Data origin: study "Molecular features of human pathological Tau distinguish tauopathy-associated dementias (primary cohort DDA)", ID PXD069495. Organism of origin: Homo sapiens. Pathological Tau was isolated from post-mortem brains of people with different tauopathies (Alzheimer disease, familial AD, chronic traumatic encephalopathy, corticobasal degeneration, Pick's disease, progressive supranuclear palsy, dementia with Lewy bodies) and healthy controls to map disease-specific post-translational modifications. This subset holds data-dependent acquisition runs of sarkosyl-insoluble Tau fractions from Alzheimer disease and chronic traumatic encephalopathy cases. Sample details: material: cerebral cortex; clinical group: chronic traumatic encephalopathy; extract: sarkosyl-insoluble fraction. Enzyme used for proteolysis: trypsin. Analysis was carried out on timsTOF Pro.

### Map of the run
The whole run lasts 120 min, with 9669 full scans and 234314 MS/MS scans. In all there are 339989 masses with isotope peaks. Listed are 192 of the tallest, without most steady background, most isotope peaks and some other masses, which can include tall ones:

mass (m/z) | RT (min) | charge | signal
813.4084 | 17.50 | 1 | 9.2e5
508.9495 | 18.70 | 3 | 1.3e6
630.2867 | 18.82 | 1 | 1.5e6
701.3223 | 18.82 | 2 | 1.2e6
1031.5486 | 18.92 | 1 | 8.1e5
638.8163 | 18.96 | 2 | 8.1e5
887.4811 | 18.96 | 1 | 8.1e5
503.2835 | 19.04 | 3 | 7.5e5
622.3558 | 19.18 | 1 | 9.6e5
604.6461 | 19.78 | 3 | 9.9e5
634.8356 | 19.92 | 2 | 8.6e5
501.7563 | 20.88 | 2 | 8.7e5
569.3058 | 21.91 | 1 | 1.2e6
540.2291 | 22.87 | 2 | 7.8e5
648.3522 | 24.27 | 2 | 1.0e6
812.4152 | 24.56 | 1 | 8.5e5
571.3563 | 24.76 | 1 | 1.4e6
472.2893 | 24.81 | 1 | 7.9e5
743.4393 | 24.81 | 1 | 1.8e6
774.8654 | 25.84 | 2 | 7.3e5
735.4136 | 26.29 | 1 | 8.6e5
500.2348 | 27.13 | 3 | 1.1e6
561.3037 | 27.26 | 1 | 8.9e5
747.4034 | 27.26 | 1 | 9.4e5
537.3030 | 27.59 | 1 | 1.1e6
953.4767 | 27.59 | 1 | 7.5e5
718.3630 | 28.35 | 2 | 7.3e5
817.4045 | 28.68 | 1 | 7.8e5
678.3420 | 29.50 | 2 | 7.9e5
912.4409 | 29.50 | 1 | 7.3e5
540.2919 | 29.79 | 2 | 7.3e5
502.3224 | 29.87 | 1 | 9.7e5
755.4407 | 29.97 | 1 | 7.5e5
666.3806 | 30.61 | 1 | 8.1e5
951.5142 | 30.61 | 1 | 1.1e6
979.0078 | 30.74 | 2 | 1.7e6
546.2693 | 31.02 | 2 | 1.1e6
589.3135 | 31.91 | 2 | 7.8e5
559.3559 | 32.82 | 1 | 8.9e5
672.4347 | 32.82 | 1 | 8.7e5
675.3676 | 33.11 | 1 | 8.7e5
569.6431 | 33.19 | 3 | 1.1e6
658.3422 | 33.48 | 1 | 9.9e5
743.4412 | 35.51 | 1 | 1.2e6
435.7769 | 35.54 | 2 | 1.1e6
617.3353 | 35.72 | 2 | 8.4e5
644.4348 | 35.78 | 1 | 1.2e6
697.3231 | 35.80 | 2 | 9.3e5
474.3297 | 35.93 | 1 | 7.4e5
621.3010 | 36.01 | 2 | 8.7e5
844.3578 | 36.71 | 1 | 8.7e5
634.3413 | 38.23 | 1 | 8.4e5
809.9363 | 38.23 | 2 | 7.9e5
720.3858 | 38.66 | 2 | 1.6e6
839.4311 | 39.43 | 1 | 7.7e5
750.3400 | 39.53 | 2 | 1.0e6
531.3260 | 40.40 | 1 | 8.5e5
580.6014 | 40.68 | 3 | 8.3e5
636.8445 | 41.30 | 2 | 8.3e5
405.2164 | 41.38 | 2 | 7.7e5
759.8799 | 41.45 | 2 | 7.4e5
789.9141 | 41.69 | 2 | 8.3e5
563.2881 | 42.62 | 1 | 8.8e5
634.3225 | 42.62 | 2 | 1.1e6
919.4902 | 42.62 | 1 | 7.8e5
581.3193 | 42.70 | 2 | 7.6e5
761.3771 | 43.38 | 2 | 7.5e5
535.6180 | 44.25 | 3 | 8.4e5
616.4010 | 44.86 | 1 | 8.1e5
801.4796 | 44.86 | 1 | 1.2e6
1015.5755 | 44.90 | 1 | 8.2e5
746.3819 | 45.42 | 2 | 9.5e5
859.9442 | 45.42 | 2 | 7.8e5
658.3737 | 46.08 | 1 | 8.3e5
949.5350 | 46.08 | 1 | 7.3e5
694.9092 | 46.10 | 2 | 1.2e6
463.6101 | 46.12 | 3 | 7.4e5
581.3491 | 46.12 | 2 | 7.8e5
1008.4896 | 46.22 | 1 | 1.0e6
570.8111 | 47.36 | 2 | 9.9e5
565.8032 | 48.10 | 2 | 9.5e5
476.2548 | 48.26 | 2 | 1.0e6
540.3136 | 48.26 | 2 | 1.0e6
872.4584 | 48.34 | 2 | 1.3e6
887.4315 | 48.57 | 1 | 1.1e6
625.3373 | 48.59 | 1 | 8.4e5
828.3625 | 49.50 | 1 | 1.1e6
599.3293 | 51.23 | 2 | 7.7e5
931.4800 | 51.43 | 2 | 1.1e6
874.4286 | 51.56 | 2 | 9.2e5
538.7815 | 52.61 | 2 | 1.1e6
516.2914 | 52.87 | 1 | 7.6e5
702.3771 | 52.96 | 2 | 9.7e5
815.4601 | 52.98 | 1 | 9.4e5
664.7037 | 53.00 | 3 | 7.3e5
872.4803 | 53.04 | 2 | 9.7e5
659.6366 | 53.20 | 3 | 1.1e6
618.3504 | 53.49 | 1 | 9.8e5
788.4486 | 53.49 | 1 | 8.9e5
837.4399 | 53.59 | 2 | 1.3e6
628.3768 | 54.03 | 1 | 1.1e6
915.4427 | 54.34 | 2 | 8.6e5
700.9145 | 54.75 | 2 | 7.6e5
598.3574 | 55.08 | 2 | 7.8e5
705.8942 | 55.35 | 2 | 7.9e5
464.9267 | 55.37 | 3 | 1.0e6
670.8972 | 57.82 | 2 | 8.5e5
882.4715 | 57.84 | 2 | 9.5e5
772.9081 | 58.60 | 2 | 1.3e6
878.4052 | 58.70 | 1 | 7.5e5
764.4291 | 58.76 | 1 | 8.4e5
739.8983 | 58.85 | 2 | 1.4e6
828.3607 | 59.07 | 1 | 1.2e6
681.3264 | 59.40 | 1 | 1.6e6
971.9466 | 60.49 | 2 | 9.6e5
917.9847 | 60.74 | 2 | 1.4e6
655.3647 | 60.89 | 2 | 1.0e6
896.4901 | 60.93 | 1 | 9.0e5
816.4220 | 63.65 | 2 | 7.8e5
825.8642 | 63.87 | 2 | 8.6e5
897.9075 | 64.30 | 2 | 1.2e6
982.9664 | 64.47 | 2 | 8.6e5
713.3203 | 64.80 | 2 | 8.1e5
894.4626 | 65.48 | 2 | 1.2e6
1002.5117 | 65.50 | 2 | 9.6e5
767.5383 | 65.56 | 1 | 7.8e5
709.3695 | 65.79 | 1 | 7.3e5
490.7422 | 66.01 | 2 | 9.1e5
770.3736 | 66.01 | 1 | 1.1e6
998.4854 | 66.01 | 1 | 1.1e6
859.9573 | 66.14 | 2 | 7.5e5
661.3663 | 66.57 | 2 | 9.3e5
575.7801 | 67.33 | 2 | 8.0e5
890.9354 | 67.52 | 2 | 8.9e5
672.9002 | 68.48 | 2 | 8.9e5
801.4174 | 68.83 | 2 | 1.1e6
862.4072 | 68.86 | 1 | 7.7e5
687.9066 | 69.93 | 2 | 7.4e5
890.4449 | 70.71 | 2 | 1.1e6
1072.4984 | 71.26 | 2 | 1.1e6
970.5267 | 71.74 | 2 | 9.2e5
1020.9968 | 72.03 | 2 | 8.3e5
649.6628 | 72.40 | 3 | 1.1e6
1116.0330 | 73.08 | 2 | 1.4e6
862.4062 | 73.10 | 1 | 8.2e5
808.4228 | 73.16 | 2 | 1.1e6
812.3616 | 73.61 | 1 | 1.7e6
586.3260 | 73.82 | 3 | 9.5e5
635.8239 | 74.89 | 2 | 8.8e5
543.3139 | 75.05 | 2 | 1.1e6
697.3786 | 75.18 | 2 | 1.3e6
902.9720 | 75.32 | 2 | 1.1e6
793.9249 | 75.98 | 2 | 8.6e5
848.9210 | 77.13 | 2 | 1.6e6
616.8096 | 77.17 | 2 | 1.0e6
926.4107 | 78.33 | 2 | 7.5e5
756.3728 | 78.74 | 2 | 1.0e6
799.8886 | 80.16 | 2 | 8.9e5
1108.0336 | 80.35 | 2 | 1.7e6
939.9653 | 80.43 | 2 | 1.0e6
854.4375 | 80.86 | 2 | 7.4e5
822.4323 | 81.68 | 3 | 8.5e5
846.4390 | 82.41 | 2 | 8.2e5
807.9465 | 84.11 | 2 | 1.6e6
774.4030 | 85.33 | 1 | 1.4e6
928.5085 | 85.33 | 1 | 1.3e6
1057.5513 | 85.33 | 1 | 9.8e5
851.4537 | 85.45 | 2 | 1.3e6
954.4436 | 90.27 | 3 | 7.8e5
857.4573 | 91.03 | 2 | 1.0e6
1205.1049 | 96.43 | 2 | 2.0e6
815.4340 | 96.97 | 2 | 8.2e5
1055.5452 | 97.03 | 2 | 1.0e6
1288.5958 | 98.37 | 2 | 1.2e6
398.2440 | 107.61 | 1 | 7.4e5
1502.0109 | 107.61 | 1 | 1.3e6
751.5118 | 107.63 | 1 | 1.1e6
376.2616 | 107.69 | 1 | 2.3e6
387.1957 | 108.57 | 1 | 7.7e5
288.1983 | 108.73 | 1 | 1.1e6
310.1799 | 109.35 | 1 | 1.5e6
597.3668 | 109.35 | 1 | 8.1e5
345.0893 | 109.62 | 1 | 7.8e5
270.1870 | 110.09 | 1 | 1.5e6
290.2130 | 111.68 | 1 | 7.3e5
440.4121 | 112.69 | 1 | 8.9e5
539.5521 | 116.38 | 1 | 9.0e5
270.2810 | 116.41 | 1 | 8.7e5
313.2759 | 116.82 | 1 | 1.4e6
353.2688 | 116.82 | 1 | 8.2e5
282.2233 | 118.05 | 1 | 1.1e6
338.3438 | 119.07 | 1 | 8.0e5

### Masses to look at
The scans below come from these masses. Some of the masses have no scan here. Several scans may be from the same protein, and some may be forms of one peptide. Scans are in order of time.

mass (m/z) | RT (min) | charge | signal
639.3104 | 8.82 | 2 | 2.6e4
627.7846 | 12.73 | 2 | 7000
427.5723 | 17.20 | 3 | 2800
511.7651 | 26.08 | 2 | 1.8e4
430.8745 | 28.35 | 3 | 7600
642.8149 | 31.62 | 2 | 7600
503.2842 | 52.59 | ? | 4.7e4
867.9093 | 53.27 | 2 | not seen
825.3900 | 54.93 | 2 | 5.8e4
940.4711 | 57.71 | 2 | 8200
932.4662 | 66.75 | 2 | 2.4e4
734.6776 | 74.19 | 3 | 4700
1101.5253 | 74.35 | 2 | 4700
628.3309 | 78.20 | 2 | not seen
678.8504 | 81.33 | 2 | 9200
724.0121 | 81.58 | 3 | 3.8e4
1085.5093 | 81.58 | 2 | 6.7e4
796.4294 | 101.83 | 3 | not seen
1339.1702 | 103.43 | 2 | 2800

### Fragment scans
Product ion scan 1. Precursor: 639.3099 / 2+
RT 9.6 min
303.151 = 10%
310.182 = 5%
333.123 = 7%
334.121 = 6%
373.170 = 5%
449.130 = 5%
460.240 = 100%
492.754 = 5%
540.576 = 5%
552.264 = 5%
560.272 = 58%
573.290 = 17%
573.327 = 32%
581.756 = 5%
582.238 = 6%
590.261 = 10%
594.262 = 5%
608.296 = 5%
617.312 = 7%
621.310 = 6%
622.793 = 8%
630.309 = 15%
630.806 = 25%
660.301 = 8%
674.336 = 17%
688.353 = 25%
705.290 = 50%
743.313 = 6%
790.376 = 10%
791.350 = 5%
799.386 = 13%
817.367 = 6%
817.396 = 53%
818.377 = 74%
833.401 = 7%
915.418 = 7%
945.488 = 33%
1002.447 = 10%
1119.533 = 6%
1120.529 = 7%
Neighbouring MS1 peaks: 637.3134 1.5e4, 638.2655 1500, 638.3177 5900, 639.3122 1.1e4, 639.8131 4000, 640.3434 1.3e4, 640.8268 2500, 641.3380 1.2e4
Matches:
#1 SAC[Propionamide]KEDIPSEK	0.99
From: Astrocytic phosphoprotein PEA-15 (PEA15, Q15121)
Annotation:
m/z 303.151: int(C[Propionamide]K)
m/z 333.123: b(3)
m/z 373.170: int(KED)
m/z 460.240: y(4)
m/z 560.272: y(9)++
m/z 573.327: y(5)
m/z 590.261: b(5)
m/z 630.309: precursor-H2O++
m/z 688.353: y(6)
m/z 705.290: b(6)
m/z 790.376: a(7)
m/z 799.386: y(7)-H2O
m/z 817.396: y(7)
m/z 818.377: b(7)
m/z 915.418: b(8)
m/z 945.488: y(8)
m/z 1002.447: b(9)
m/z 1119.533: y(9)
m/z 1120.529: y(9) isotope

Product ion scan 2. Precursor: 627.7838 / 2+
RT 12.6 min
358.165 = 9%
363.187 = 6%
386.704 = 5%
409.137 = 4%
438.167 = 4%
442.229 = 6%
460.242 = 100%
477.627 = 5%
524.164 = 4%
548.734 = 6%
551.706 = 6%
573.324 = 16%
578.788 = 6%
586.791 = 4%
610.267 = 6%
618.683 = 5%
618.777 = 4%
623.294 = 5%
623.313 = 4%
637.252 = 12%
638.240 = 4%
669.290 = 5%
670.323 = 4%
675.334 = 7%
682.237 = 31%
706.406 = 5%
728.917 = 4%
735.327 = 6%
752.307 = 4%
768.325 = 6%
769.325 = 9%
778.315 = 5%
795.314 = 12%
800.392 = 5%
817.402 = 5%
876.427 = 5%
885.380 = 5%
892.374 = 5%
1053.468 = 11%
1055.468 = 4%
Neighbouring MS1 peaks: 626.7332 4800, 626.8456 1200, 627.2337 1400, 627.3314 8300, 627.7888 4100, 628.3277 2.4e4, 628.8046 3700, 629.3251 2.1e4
Compared with scan 1, the neutral mass is about 23.05 Da lighter. Shared peaks include scan 1's y(4), y(5) and y(7). Shifted by that mass: scan 1's b(6) to 682.237, b(7) to 795.314, b(8) to 892.374.
Matches:
#1 SAC[Trioxidation]KEDIPSEK	0.85
From: Astrocytic phosphoprotein PEA-15 (PEA15, Q15121)
Annotation:
m/z 363.187: y(3)
m/z 409.137: int(C[Trioxidation]KE)
m/z 438.167: b(4)
m/z 442.229: y(4)-H2O
m/z 460.242: y(4)
m/z 524.164: int(C[Trioxidation]KED)
m/z 573.324: y(5)
m/z 618.777: precursor-H2O++
m/z 682.237: b(6)
m/z 795.314: b(7)
m/z 817.402: y(7)
m/z 892.374: b(8)

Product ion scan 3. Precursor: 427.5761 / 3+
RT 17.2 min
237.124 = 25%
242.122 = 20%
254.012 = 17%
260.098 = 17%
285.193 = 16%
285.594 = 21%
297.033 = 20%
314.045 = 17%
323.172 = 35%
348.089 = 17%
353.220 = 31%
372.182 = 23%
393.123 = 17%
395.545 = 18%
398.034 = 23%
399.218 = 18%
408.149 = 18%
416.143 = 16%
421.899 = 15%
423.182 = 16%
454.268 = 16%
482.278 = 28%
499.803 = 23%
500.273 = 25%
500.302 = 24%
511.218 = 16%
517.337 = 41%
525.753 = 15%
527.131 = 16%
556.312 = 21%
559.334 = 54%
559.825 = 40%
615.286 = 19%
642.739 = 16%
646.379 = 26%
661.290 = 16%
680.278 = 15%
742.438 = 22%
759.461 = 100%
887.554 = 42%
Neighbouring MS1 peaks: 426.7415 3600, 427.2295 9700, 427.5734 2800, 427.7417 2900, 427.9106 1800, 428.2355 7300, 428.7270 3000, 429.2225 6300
Matches:
#1 YTEKLEEIKK	0.99
From: Centrosomal protein of 41 kDa (CEP41, Q9BYV8)
Annotation:
m/z 237.124: a(2)
m/z 421.899: precursor-NH3+++
m/z 499.803: y(8)-H2O++
m/z 500.273: int(EKLE)
m/z 500.302: y(4)-NH3
m/z 517.337: y(4)
m/z 559.334: y(9)++
m/z 646.379: y(5)
m/z 742.438: y(6)-NH3
m/z 759.461: y(6)
m/z 887.554: y(7)

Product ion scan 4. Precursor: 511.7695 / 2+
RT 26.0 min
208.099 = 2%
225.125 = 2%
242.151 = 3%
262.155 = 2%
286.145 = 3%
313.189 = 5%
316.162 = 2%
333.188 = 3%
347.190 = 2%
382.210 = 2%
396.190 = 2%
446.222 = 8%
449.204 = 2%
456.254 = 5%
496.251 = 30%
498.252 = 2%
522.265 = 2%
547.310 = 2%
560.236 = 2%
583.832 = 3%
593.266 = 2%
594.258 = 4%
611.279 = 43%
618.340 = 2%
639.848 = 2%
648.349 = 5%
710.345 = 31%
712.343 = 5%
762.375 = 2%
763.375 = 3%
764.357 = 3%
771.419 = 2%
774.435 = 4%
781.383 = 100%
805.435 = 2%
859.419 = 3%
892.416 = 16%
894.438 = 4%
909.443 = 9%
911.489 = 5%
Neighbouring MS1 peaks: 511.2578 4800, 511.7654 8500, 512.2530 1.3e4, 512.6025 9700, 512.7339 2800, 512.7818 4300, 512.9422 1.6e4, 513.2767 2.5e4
Matches:
#1 LQAVDYASR	0.99
From: Synaptic vesicle glycoprotein 2A (SV2A, Q7L0J3)
Annotation:
m/z 225.125: b(2)-NH3
m/z 242.151: b(2)
m/z 262.155: y(2)
m/z 313.189: b(3)
m/z 316.162: y(3)-NH3
m/z 333.188: y(3)
m/z 446.222: y(8)-H2O++
m/z 449.204: int(AVDY)
m/z 496.251: y(4)
m/z 593.266: y(5)-H2O
m/z 594.258: y(5)-NH3
m/z 611.279: y(5)
m/z 710.345: y(6)
m/z 763.375: y(7)-H2O
m/z 764.357: y(7)-NH3
m/z 781.383: y(7)
m/z 892.416: y(8)-NH3
m/z 909.443: y(8)

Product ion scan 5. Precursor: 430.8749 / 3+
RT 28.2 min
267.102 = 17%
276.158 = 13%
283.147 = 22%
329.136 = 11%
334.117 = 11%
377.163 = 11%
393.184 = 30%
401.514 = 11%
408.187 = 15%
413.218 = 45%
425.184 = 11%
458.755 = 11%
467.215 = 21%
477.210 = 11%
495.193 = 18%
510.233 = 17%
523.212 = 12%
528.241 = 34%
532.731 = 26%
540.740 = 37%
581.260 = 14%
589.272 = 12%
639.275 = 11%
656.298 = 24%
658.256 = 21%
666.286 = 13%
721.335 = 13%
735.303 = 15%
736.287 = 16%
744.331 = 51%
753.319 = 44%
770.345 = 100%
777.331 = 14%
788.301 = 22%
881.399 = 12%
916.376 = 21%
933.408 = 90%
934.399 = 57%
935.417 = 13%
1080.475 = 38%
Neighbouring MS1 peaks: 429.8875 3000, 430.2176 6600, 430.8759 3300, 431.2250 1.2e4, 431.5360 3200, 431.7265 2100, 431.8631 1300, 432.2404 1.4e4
Matches:
#1 LPFYNQDHEK	0.99
From: RAC-alpha serine/threonine-protein kinase (AKT1, P31749) (or a close relative)
Annotation:
m/z 276.158: y(2)
m/z 377.163: y(6)-NH3++
m/z 393.184: y(9)+++
m/z 413.218: y(3)
m/z 425.184: int(FYN)
m/z 467.215: y(7)++
m/z 495.193: int(NQDH)
m/z 510.233: y(4)-H2O
m/z 528.241: y(4)
m/z 540.740: y(8)++
m/z 589.272: y(9)++
m/z 639.275: y(5)-NH3
m/z 656.298: y(5)
m/z 753.319: y(6)-NH3
m/z 770.345: y(6)
m/z 916.376: y(7)-NH3
m/z 933.408: y(7)
m/z 1080.475: y(8)

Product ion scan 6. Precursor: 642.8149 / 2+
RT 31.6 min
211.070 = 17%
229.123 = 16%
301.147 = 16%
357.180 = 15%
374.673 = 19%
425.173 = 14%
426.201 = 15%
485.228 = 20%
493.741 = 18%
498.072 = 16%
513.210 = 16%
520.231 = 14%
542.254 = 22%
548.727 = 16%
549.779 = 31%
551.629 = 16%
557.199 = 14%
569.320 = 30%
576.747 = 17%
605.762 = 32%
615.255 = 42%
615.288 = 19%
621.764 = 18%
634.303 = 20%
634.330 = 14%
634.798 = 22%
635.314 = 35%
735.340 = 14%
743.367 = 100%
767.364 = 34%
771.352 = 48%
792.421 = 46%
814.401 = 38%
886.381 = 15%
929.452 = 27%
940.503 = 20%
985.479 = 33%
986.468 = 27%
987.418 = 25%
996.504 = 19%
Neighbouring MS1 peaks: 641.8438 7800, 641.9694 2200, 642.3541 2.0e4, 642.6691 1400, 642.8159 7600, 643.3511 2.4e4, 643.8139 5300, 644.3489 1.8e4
Matches:
#1 ADLGNAC[Propionamide]WVHK	0.99
From: SRSF protein kinase 2 (SRPK2, P78362) (or a close relative)
Annotation:
m/z 357.180: b(4)
m/z 542.254: b(6)
m/z 549.779: y(9)++
m/z 569.320: y(4)
m/z 634.303: precursor-NH3++
m/z 743.367: y(5)
m/z 814.401: y(6)
m/z 985.479: y(8)

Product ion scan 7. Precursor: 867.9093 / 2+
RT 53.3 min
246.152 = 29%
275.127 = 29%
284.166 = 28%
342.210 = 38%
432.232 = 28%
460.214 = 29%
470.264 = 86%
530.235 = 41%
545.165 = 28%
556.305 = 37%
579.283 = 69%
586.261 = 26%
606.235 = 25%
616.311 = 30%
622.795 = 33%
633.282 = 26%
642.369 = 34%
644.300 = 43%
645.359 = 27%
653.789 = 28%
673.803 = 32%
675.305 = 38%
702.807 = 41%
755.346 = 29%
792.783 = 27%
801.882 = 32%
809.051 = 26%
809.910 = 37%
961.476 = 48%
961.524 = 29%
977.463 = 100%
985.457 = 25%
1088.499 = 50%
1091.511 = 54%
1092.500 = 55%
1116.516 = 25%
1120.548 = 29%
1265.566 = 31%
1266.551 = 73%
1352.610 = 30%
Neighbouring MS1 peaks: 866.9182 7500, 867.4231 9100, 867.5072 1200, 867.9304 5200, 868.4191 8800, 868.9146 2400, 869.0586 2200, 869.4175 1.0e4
Matches:
#1 DILQC[Propionamide]NPDTEIC[Propionamide]TK	0.60
From: Kinase D-interacting substrate of 220 kDa (KIDINS220, Q9ULH0), if the peptide is right
Annotation:
m/z 342.210: b(3)
m/z 470.264: b(4)
m/z 633.282: y(10)++
m/z 801.882: y(13)-NH3++
m/z 977.463: y(8)
m/z 1091.511: y(9)
m/z 1265.566: y(10)

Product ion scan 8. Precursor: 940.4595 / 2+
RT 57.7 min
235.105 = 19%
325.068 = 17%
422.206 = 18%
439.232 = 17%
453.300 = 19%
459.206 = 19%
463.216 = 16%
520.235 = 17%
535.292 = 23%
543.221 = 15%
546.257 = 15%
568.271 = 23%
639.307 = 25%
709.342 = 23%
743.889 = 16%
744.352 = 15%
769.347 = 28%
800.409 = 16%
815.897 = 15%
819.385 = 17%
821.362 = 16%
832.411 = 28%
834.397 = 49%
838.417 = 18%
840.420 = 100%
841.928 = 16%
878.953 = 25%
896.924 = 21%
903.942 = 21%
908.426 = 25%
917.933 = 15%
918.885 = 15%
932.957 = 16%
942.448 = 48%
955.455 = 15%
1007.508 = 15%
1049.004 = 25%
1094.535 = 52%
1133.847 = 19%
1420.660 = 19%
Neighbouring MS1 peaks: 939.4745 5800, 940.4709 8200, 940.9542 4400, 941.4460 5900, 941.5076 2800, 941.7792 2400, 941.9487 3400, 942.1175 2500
Matches:
#1 EAPLNNFSVAQC[Propionamide]QLM[Oxidation]K	0.90
From: RAC-alpha serine/threonine-protein kinase (AKT1, P31749)
Annotation:
m/z 439.232: int(PLNN)
m/z 535.292: y(4)
m/z 639.307: b(6)
m/z 709.342: y(5)
m/z 769.347: b(7)-NH3
m/z 840.420: y(14)++
m/z 908.426: y(7)
m/z 955.455: b(9)-NH3
m/z 1007.508: y(8)
m/z 1094.535: y(9)

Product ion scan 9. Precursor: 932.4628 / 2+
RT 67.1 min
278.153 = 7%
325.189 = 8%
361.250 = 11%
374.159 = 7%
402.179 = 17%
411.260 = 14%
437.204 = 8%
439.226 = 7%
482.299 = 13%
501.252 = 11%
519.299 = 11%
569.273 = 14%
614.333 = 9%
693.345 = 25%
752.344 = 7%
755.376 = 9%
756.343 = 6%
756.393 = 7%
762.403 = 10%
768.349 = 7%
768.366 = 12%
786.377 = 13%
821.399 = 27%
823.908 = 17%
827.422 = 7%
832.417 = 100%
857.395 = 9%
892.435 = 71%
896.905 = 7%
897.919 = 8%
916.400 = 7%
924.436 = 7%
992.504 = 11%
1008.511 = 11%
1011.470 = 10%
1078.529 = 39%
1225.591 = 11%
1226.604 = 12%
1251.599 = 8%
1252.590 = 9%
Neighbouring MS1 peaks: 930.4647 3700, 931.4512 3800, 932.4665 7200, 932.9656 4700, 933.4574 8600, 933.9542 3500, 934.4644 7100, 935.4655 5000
Against scan 8, the neutral mass is about 15.99 Da lighter. Moved by the same mass, divided by the ion's charge: scan 8's y(4) to 519.299, y(5) to 693.345, y(7) to 892.435, y(9) to 1078.529, y(14)++ to 832.417.
Matches:
#1 EAPLNNFSVAQC[Propionamide]QLMK	0.99
From: RAC-alpha serine/threonine-protein kinase (AKT1, P31749)
Annotation:
m/z 278.153: y(2)
m/z 439.226: int(PLNN)
m/z 519.299: y(4)
m/z 693.345: y(5)
m/z 768.366: b(7)-H2O
m/z 786.377: b(7)
m/z 821.399: y(6)
m/z 823.908: y(14)-NH3++
m/z 832.417: y(14)++
m/z 892.435: y(7)
m/z 1078.529: y(9)
m/z 1225.591: y(10)
m/z 1226.604: y(10) isotope

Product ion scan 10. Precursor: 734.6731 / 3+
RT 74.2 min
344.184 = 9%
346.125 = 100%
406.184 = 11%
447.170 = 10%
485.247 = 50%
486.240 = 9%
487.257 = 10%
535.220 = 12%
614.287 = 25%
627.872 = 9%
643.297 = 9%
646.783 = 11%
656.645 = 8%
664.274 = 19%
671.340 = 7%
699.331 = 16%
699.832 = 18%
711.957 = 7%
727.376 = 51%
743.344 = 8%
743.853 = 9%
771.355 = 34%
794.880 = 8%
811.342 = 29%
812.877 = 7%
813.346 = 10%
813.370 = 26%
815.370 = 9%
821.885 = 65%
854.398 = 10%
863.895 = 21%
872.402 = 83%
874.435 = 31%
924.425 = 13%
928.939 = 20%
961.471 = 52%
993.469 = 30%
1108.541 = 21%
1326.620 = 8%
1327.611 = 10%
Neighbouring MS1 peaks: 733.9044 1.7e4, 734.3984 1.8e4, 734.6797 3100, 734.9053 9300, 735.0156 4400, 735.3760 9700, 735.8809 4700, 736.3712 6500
Matches:
#1 SEEITTGSAW[Dioxidation]FSFLESHNK	0.90
From: Astrocytic phosphoprotein PEA-15 (PEA15, Q15121)
Annotation:
m/z 344.184: int(EIT)
m/z 346.125: b(3)
m/z 485.247: y(4)
m/z 614.287: y(5)
m/z 643.297: b(6)-H2O
m/z 699.331: y(11)++
m/z 699.832: y(11)++ isotope
m/z 727.376: y(6)
m/z 771.355: y(13)++
m/z 812.877: y(14)-H2O++
m/z 813.370: y(14)-NH3++
m/z 821.885: y(14)++
m/z 863.895: y(15)-NH3++
m/z 872.402: y(15)++
m/z 874.435: y(7)
m/z 928.939: y(16)++
m/z 961.471: y(8)
m/z 993.469: y(17)++
m/z 1108.541: y(9)
m/z 1326.620: y(10)
m/z 1327.611: y(10) isotope

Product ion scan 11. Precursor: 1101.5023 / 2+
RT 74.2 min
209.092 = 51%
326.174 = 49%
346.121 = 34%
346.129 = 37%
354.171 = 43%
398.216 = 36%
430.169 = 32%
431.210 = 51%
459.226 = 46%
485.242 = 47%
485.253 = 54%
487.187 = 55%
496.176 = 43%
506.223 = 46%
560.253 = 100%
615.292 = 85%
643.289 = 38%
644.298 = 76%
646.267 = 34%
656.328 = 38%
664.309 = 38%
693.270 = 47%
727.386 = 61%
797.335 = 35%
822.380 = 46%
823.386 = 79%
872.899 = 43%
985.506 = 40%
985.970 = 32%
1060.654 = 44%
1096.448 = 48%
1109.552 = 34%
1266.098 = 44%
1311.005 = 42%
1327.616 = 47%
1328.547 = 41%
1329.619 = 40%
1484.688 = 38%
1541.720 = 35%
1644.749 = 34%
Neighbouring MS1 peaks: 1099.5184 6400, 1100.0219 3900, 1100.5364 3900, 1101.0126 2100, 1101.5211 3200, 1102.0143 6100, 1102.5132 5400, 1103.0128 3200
Matches:
#1 SEEITTGSAW[Dioxidation]FSFLESHNK	0.30
From: Astrocytic phosphoprotein PEA-15 (PEA15, Q15121), if the peptide is right
Annotation:
m/z 346.121: b(3)
m/z 398.216: y(3)
m/z 485.242: y(4)
m/z 560.253: b(5)
m/z 643.289: b(6)-H2O
m/z 727.386: y(6)
m/z 1328.547: b(12)
m/z 1484.688: y(12)
m/z 1541.720: y(13)

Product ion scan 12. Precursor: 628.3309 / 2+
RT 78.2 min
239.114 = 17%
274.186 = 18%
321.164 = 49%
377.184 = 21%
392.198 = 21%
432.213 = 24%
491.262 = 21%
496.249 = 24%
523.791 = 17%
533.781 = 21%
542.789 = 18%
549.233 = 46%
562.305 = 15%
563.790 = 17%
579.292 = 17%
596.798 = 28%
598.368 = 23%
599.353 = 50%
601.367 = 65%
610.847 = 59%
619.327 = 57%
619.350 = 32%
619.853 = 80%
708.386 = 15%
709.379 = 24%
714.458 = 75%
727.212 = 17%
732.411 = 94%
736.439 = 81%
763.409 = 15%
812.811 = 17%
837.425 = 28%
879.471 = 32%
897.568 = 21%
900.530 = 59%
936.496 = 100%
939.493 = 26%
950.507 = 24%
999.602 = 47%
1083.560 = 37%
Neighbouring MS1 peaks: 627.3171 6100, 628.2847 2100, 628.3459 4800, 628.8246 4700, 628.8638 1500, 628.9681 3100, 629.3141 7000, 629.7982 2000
Matches:
#1 TAFGFLNALC[Propionamide]K	0.99
From: Synaptic vesicle glycoprotein 2A (SV2A, Q7L0J3)
Annotation:
m/z 321.164: y(2)
m/z 377.184: b(4)
m/z 533.781: y(9)-NH3++
m/z 619.327: y(5)
m/z 732.411: y(6)
m/z 879.471: y(7)
m/z 936.496: y(8)
m/z 1083.560: y(9)

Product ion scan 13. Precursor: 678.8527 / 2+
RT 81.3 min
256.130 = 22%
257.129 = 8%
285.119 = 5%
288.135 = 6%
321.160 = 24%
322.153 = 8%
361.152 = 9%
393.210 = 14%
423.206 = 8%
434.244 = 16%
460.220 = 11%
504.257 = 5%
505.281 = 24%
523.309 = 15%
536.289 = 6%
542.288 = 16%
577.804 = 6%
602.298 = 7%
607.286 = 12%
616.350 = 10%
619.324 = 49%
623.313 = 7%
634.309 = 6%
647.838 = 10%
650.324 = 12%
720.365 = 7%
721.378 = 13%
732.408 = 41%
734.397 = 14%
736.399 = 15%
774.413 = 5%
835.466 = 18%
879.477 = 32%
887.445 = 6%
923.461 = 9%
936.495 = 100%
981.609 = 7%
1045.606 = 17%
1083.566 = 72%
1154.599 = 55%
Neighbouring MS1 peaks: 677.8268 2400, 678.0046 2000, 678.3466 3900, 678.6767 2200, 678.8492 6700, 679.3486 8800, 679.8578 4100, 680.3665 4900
Relative to scan 12, this peptide measures about 101.04 Da heavier. The peaks in common include scan 12's y(2), y(5), y(6), y(7), y(8) and y(9).
Matches:
#1 TTAFGFLNALC[Propionamide]K	0.99
From: Synaptic vesicle glycoprotein 2A (SV2A, Q7L0J3)
Annotation:
m/z 256.130: b(3)-H2O
m/z 288.135: int(LC[Propionamide])
m/z 321.160: y(2)
m/z 423.206: int(AFGF)
m/z 434.244: y(3)
m/z 460.220: b(5)-H2O
m/z 505.281: y(4)
m/z 542.288: y(9)++
m/z 577.804: y(10)++
m/z 602.298: y(5)-NH3
m/z 607.286: b(6)-H2O
m/z 619.324: y(5)
m/z 732.408: y(6)
m/z 879.477: y(7)
m/z 923.461: b(9)
m/z 936.495: y(8)
m/z 1083.566: y(9)
m/z 1154.599: y(10)

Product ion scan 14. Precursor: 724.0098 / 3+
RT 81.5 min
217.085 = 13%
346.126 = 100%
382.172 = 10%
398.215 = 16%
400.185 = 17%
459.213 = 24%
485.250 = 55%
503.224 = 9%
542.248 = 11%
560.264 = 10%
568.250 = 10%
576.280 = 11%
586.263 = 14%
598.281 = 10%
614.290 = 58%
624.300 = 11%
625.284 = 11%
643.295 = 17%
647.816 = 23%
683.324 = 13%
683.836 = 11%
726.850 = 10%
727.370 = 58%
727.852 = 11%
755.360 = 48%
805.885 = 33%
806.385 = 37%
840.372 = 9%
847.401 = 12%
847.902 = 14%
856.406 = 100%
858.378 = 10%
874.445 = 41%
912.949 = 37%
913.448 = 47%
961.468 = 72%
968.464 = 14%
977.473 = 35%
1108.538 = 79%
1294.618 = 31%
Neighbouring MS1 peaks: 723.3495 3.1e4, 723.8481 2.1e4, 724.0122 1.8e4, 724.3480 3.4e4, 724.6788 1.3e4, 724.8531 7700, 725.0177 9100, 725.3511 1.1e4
Against scan 10, this peptide measures about 31.99 Da lighter. The peaks in common include scan 10's b(3), y(4), y(5), y(6), y(7), y(8) and y(9). Shifted by that mass, divided by the ion's charge: scan 10's y(10) to 1294.618, y(11)++ to 683.324, y(13)++ to 755.360, y(14)++ to 805.885, y(15)++ to 856.406.
Matches:
#1 SEEITTGSAWFSFLESHNK	0.99
From: Astrocytic phosphoprotein PEA-15 (PEA15, Q15121)
Annotation:
m/z 217.085: b(2)
m/z 346.126: b(3)
m/z 398.215: y(3)
m/z 459.213: b(4)
m/z 485.250: y(4)
m/z 542.248: b(5)-H2O
m/z 560.264: b(5)
m/z 614.290: y(5)
m/z 643.295: b(6)-H2O
m/z 647.816: y(10)++
m/z 683.324: y(11)++
m/z 726.850: y(12)++
m/z 727.370: y(6)
m/z 755.360: y(13)++
m/z 805.885: y(14)++
m/z 806.385: y(14)++ isotope
m/z 847.401: y(15)-H2O++
m/z 847.902: y(15)-NH3++
m/z 856.406: y(15)++
m/z 858.378: b(9)-H2O
m/z 874.445: y(7)
m/z 912.949: y(16)++
m/z 913.448: y(16)++ isotope
m/z 961.468: y(8)
m/z 968.464: y(17)-H2O++
m/z 977.473: y(17)++
m/z 1108.538: y(9)
m/z 1294.618: y(10)

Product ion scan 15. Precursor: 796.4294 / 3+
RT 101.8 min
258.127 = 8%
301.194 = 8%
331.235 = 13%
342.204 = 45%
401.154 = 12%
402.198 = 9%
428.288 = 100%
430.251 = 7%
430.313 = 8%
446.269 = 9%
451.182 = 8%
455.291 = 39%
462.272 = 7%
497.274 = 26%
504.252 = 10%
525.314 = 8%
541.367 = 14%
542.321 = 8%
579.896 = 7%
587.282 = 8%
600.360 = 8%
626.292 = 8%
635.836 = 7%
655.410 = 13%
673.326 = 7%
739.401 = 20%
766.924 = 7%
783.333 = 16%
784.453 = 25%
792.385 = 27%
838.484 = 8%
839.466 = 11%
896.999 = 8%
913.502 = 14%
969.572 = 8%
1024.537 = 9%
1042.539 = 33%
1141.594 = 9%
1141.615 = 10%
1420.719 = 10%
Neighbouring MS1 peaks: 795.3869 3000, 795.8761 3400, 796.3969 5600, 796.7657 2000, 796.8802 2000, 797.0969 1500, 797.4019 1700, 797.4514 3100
Matches:
#1 [Acetyl]-SVLISQSVINYVEEENIPALK	0.99
From: Kinase D-interacting substrate of 220 kDa (KIDINS220, Q9ULH0)
Annotation:
m/z 331.235: y(3)
m/z 342.204: b(3)
m/z 402.198: int(SQSV)
m/z 428.288: y(4)
m/z 455.291: b(4)
m/z 541.367: y(5)
m/z 542.321: b(5)
m/z 655.410: y(6)
m/z 739.401: b(7)-H2O
m/z 784.453: y(7)
m/z 839.466: b(8)-NH3
m/z 913.502: y(8)
m/z 969.572: b(9)
m/z 1024.537: y(9)-H2O
m/z 1042.539: y(9)
m/z 1141.615: y(10)

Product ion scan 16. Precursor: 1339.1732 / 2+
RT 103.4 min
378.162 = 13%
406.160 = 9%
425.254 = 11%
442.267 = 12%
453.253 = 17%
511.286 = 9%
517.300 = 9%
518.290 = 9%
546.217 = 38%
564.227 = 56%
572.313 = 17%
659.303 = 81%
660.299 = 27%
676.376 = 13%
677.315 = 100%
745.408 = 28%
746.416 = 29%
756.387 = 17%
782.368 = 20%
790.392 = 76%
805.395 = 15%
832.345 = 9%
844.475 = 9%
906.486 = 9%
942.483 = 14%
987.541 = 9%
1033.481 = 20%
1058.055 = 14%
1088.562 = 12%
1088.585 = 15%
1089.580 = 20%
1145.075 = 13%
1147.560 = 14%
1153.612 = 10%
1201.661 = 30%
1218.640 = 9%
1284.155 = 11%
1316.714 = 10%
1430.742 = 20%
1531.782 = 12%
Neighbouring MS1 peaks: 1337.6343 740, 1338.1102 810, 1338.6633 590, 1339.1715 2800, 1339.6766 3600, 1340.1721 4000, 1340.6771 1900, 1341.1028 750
Matches:
#1 [Carbamyl]-AEYGTLLQDLTNNITLEDLEQLK	0.30
From: Astrocytic phosphoprotein PEA-15 (PEA15, Q15121), if the peptide is right
Annotation:
m/z 517.300: y(4)
m/z 660.299: b(6)-H2O
m/z 745.408: y(6)
m/z 987.541: y(8)
m/z 1088.585: y(9)
m/z 1089.580: y(9) isotope
m/z 1147.560: b(10)
m/z 1201.661: y(10)

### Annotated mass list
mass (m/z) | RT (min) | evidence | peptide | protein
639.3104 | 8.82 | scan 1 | SAC[Propionamide]KEDIPSEK | PEA15
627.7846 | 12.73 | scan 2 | SAC[Trioxidation]KEDIPSEK | PEA15
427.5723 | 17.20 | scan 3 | YTEKLEEIKK | CEP41
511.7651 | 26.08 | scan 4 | LQAVDYASR | SV2A
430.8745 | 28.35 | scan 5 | LPFYNQDHEK | AKT1 (or a close relative)
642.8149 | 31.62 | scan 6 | ADLGNAC[Propionamide]WVHK | SRPK2 (or a close relative)
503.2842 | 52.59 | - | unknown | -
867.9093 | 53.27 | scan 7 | DILQC[Propionamide]NPDTEIC[Propionamide]TK (uncertain) | KIDINS220, if the peptide is right
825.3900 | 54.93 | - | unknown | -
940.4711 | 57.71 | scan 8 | EAPLNNFSVAQC[Propionamide]QLM[Oxidation]K | AKT1
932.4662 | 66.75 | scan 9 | EAPLNNFSVAQC[Propionamide]QLMK | AKT1
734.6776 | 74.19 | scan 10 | SEEITTGSAW[Dioxidation]FSFLESHNK | PEA15
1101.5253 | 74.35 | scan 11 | SEEITTGSAW[Dioxidation]FSFLESHNK (only a guess) | PEA15, if the peptide is right
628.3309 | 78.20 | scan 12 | TAFGFLNALC[Propionamide]K | SV2A
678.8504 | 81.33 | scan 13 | TTAFGFLNALC[Propionamide]K | SV2A
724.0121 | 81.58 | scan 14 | SEEITTGSAWFSFLESHNK | PEA15
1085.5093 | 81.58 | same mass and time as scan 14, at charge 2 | SEEITTGSAWFSFLESHNK | PEA15
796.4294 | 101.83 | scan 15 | [Acetyl]-SVLISQSVINYVEEENIPALK | KIDINS220
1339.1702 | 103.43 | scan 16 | [Carbamyl]-AEYGTLLQDLTNNITLEDLEQLK (only a guess) | PEA15, if the peptide is right

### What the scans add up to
- Scans 1, 2, 10 and 14: 2 peptides of Astrocytic phosphoprotein PEA-15 (PEA15, Q15121). These scans cover residues 25-54 of its 130 residues. Scans 11 and 16 may belong here too.
- Scans 4, 12 and 13: 3 peptides of Synaptic vesicle glycoprotein 2A (SV2A, Q7L0J3). These scans cover residues 475-483 and 683-694 of its 742 residues.
- Scans 5, 8 and 9: 2 peptides of RAC-alpha serine/threonine-protein kinase (AKT1, P31749). These scans cover residues 49-64 and 347-356 of its 480 residues. 1 of the peptides could also come from a close relative.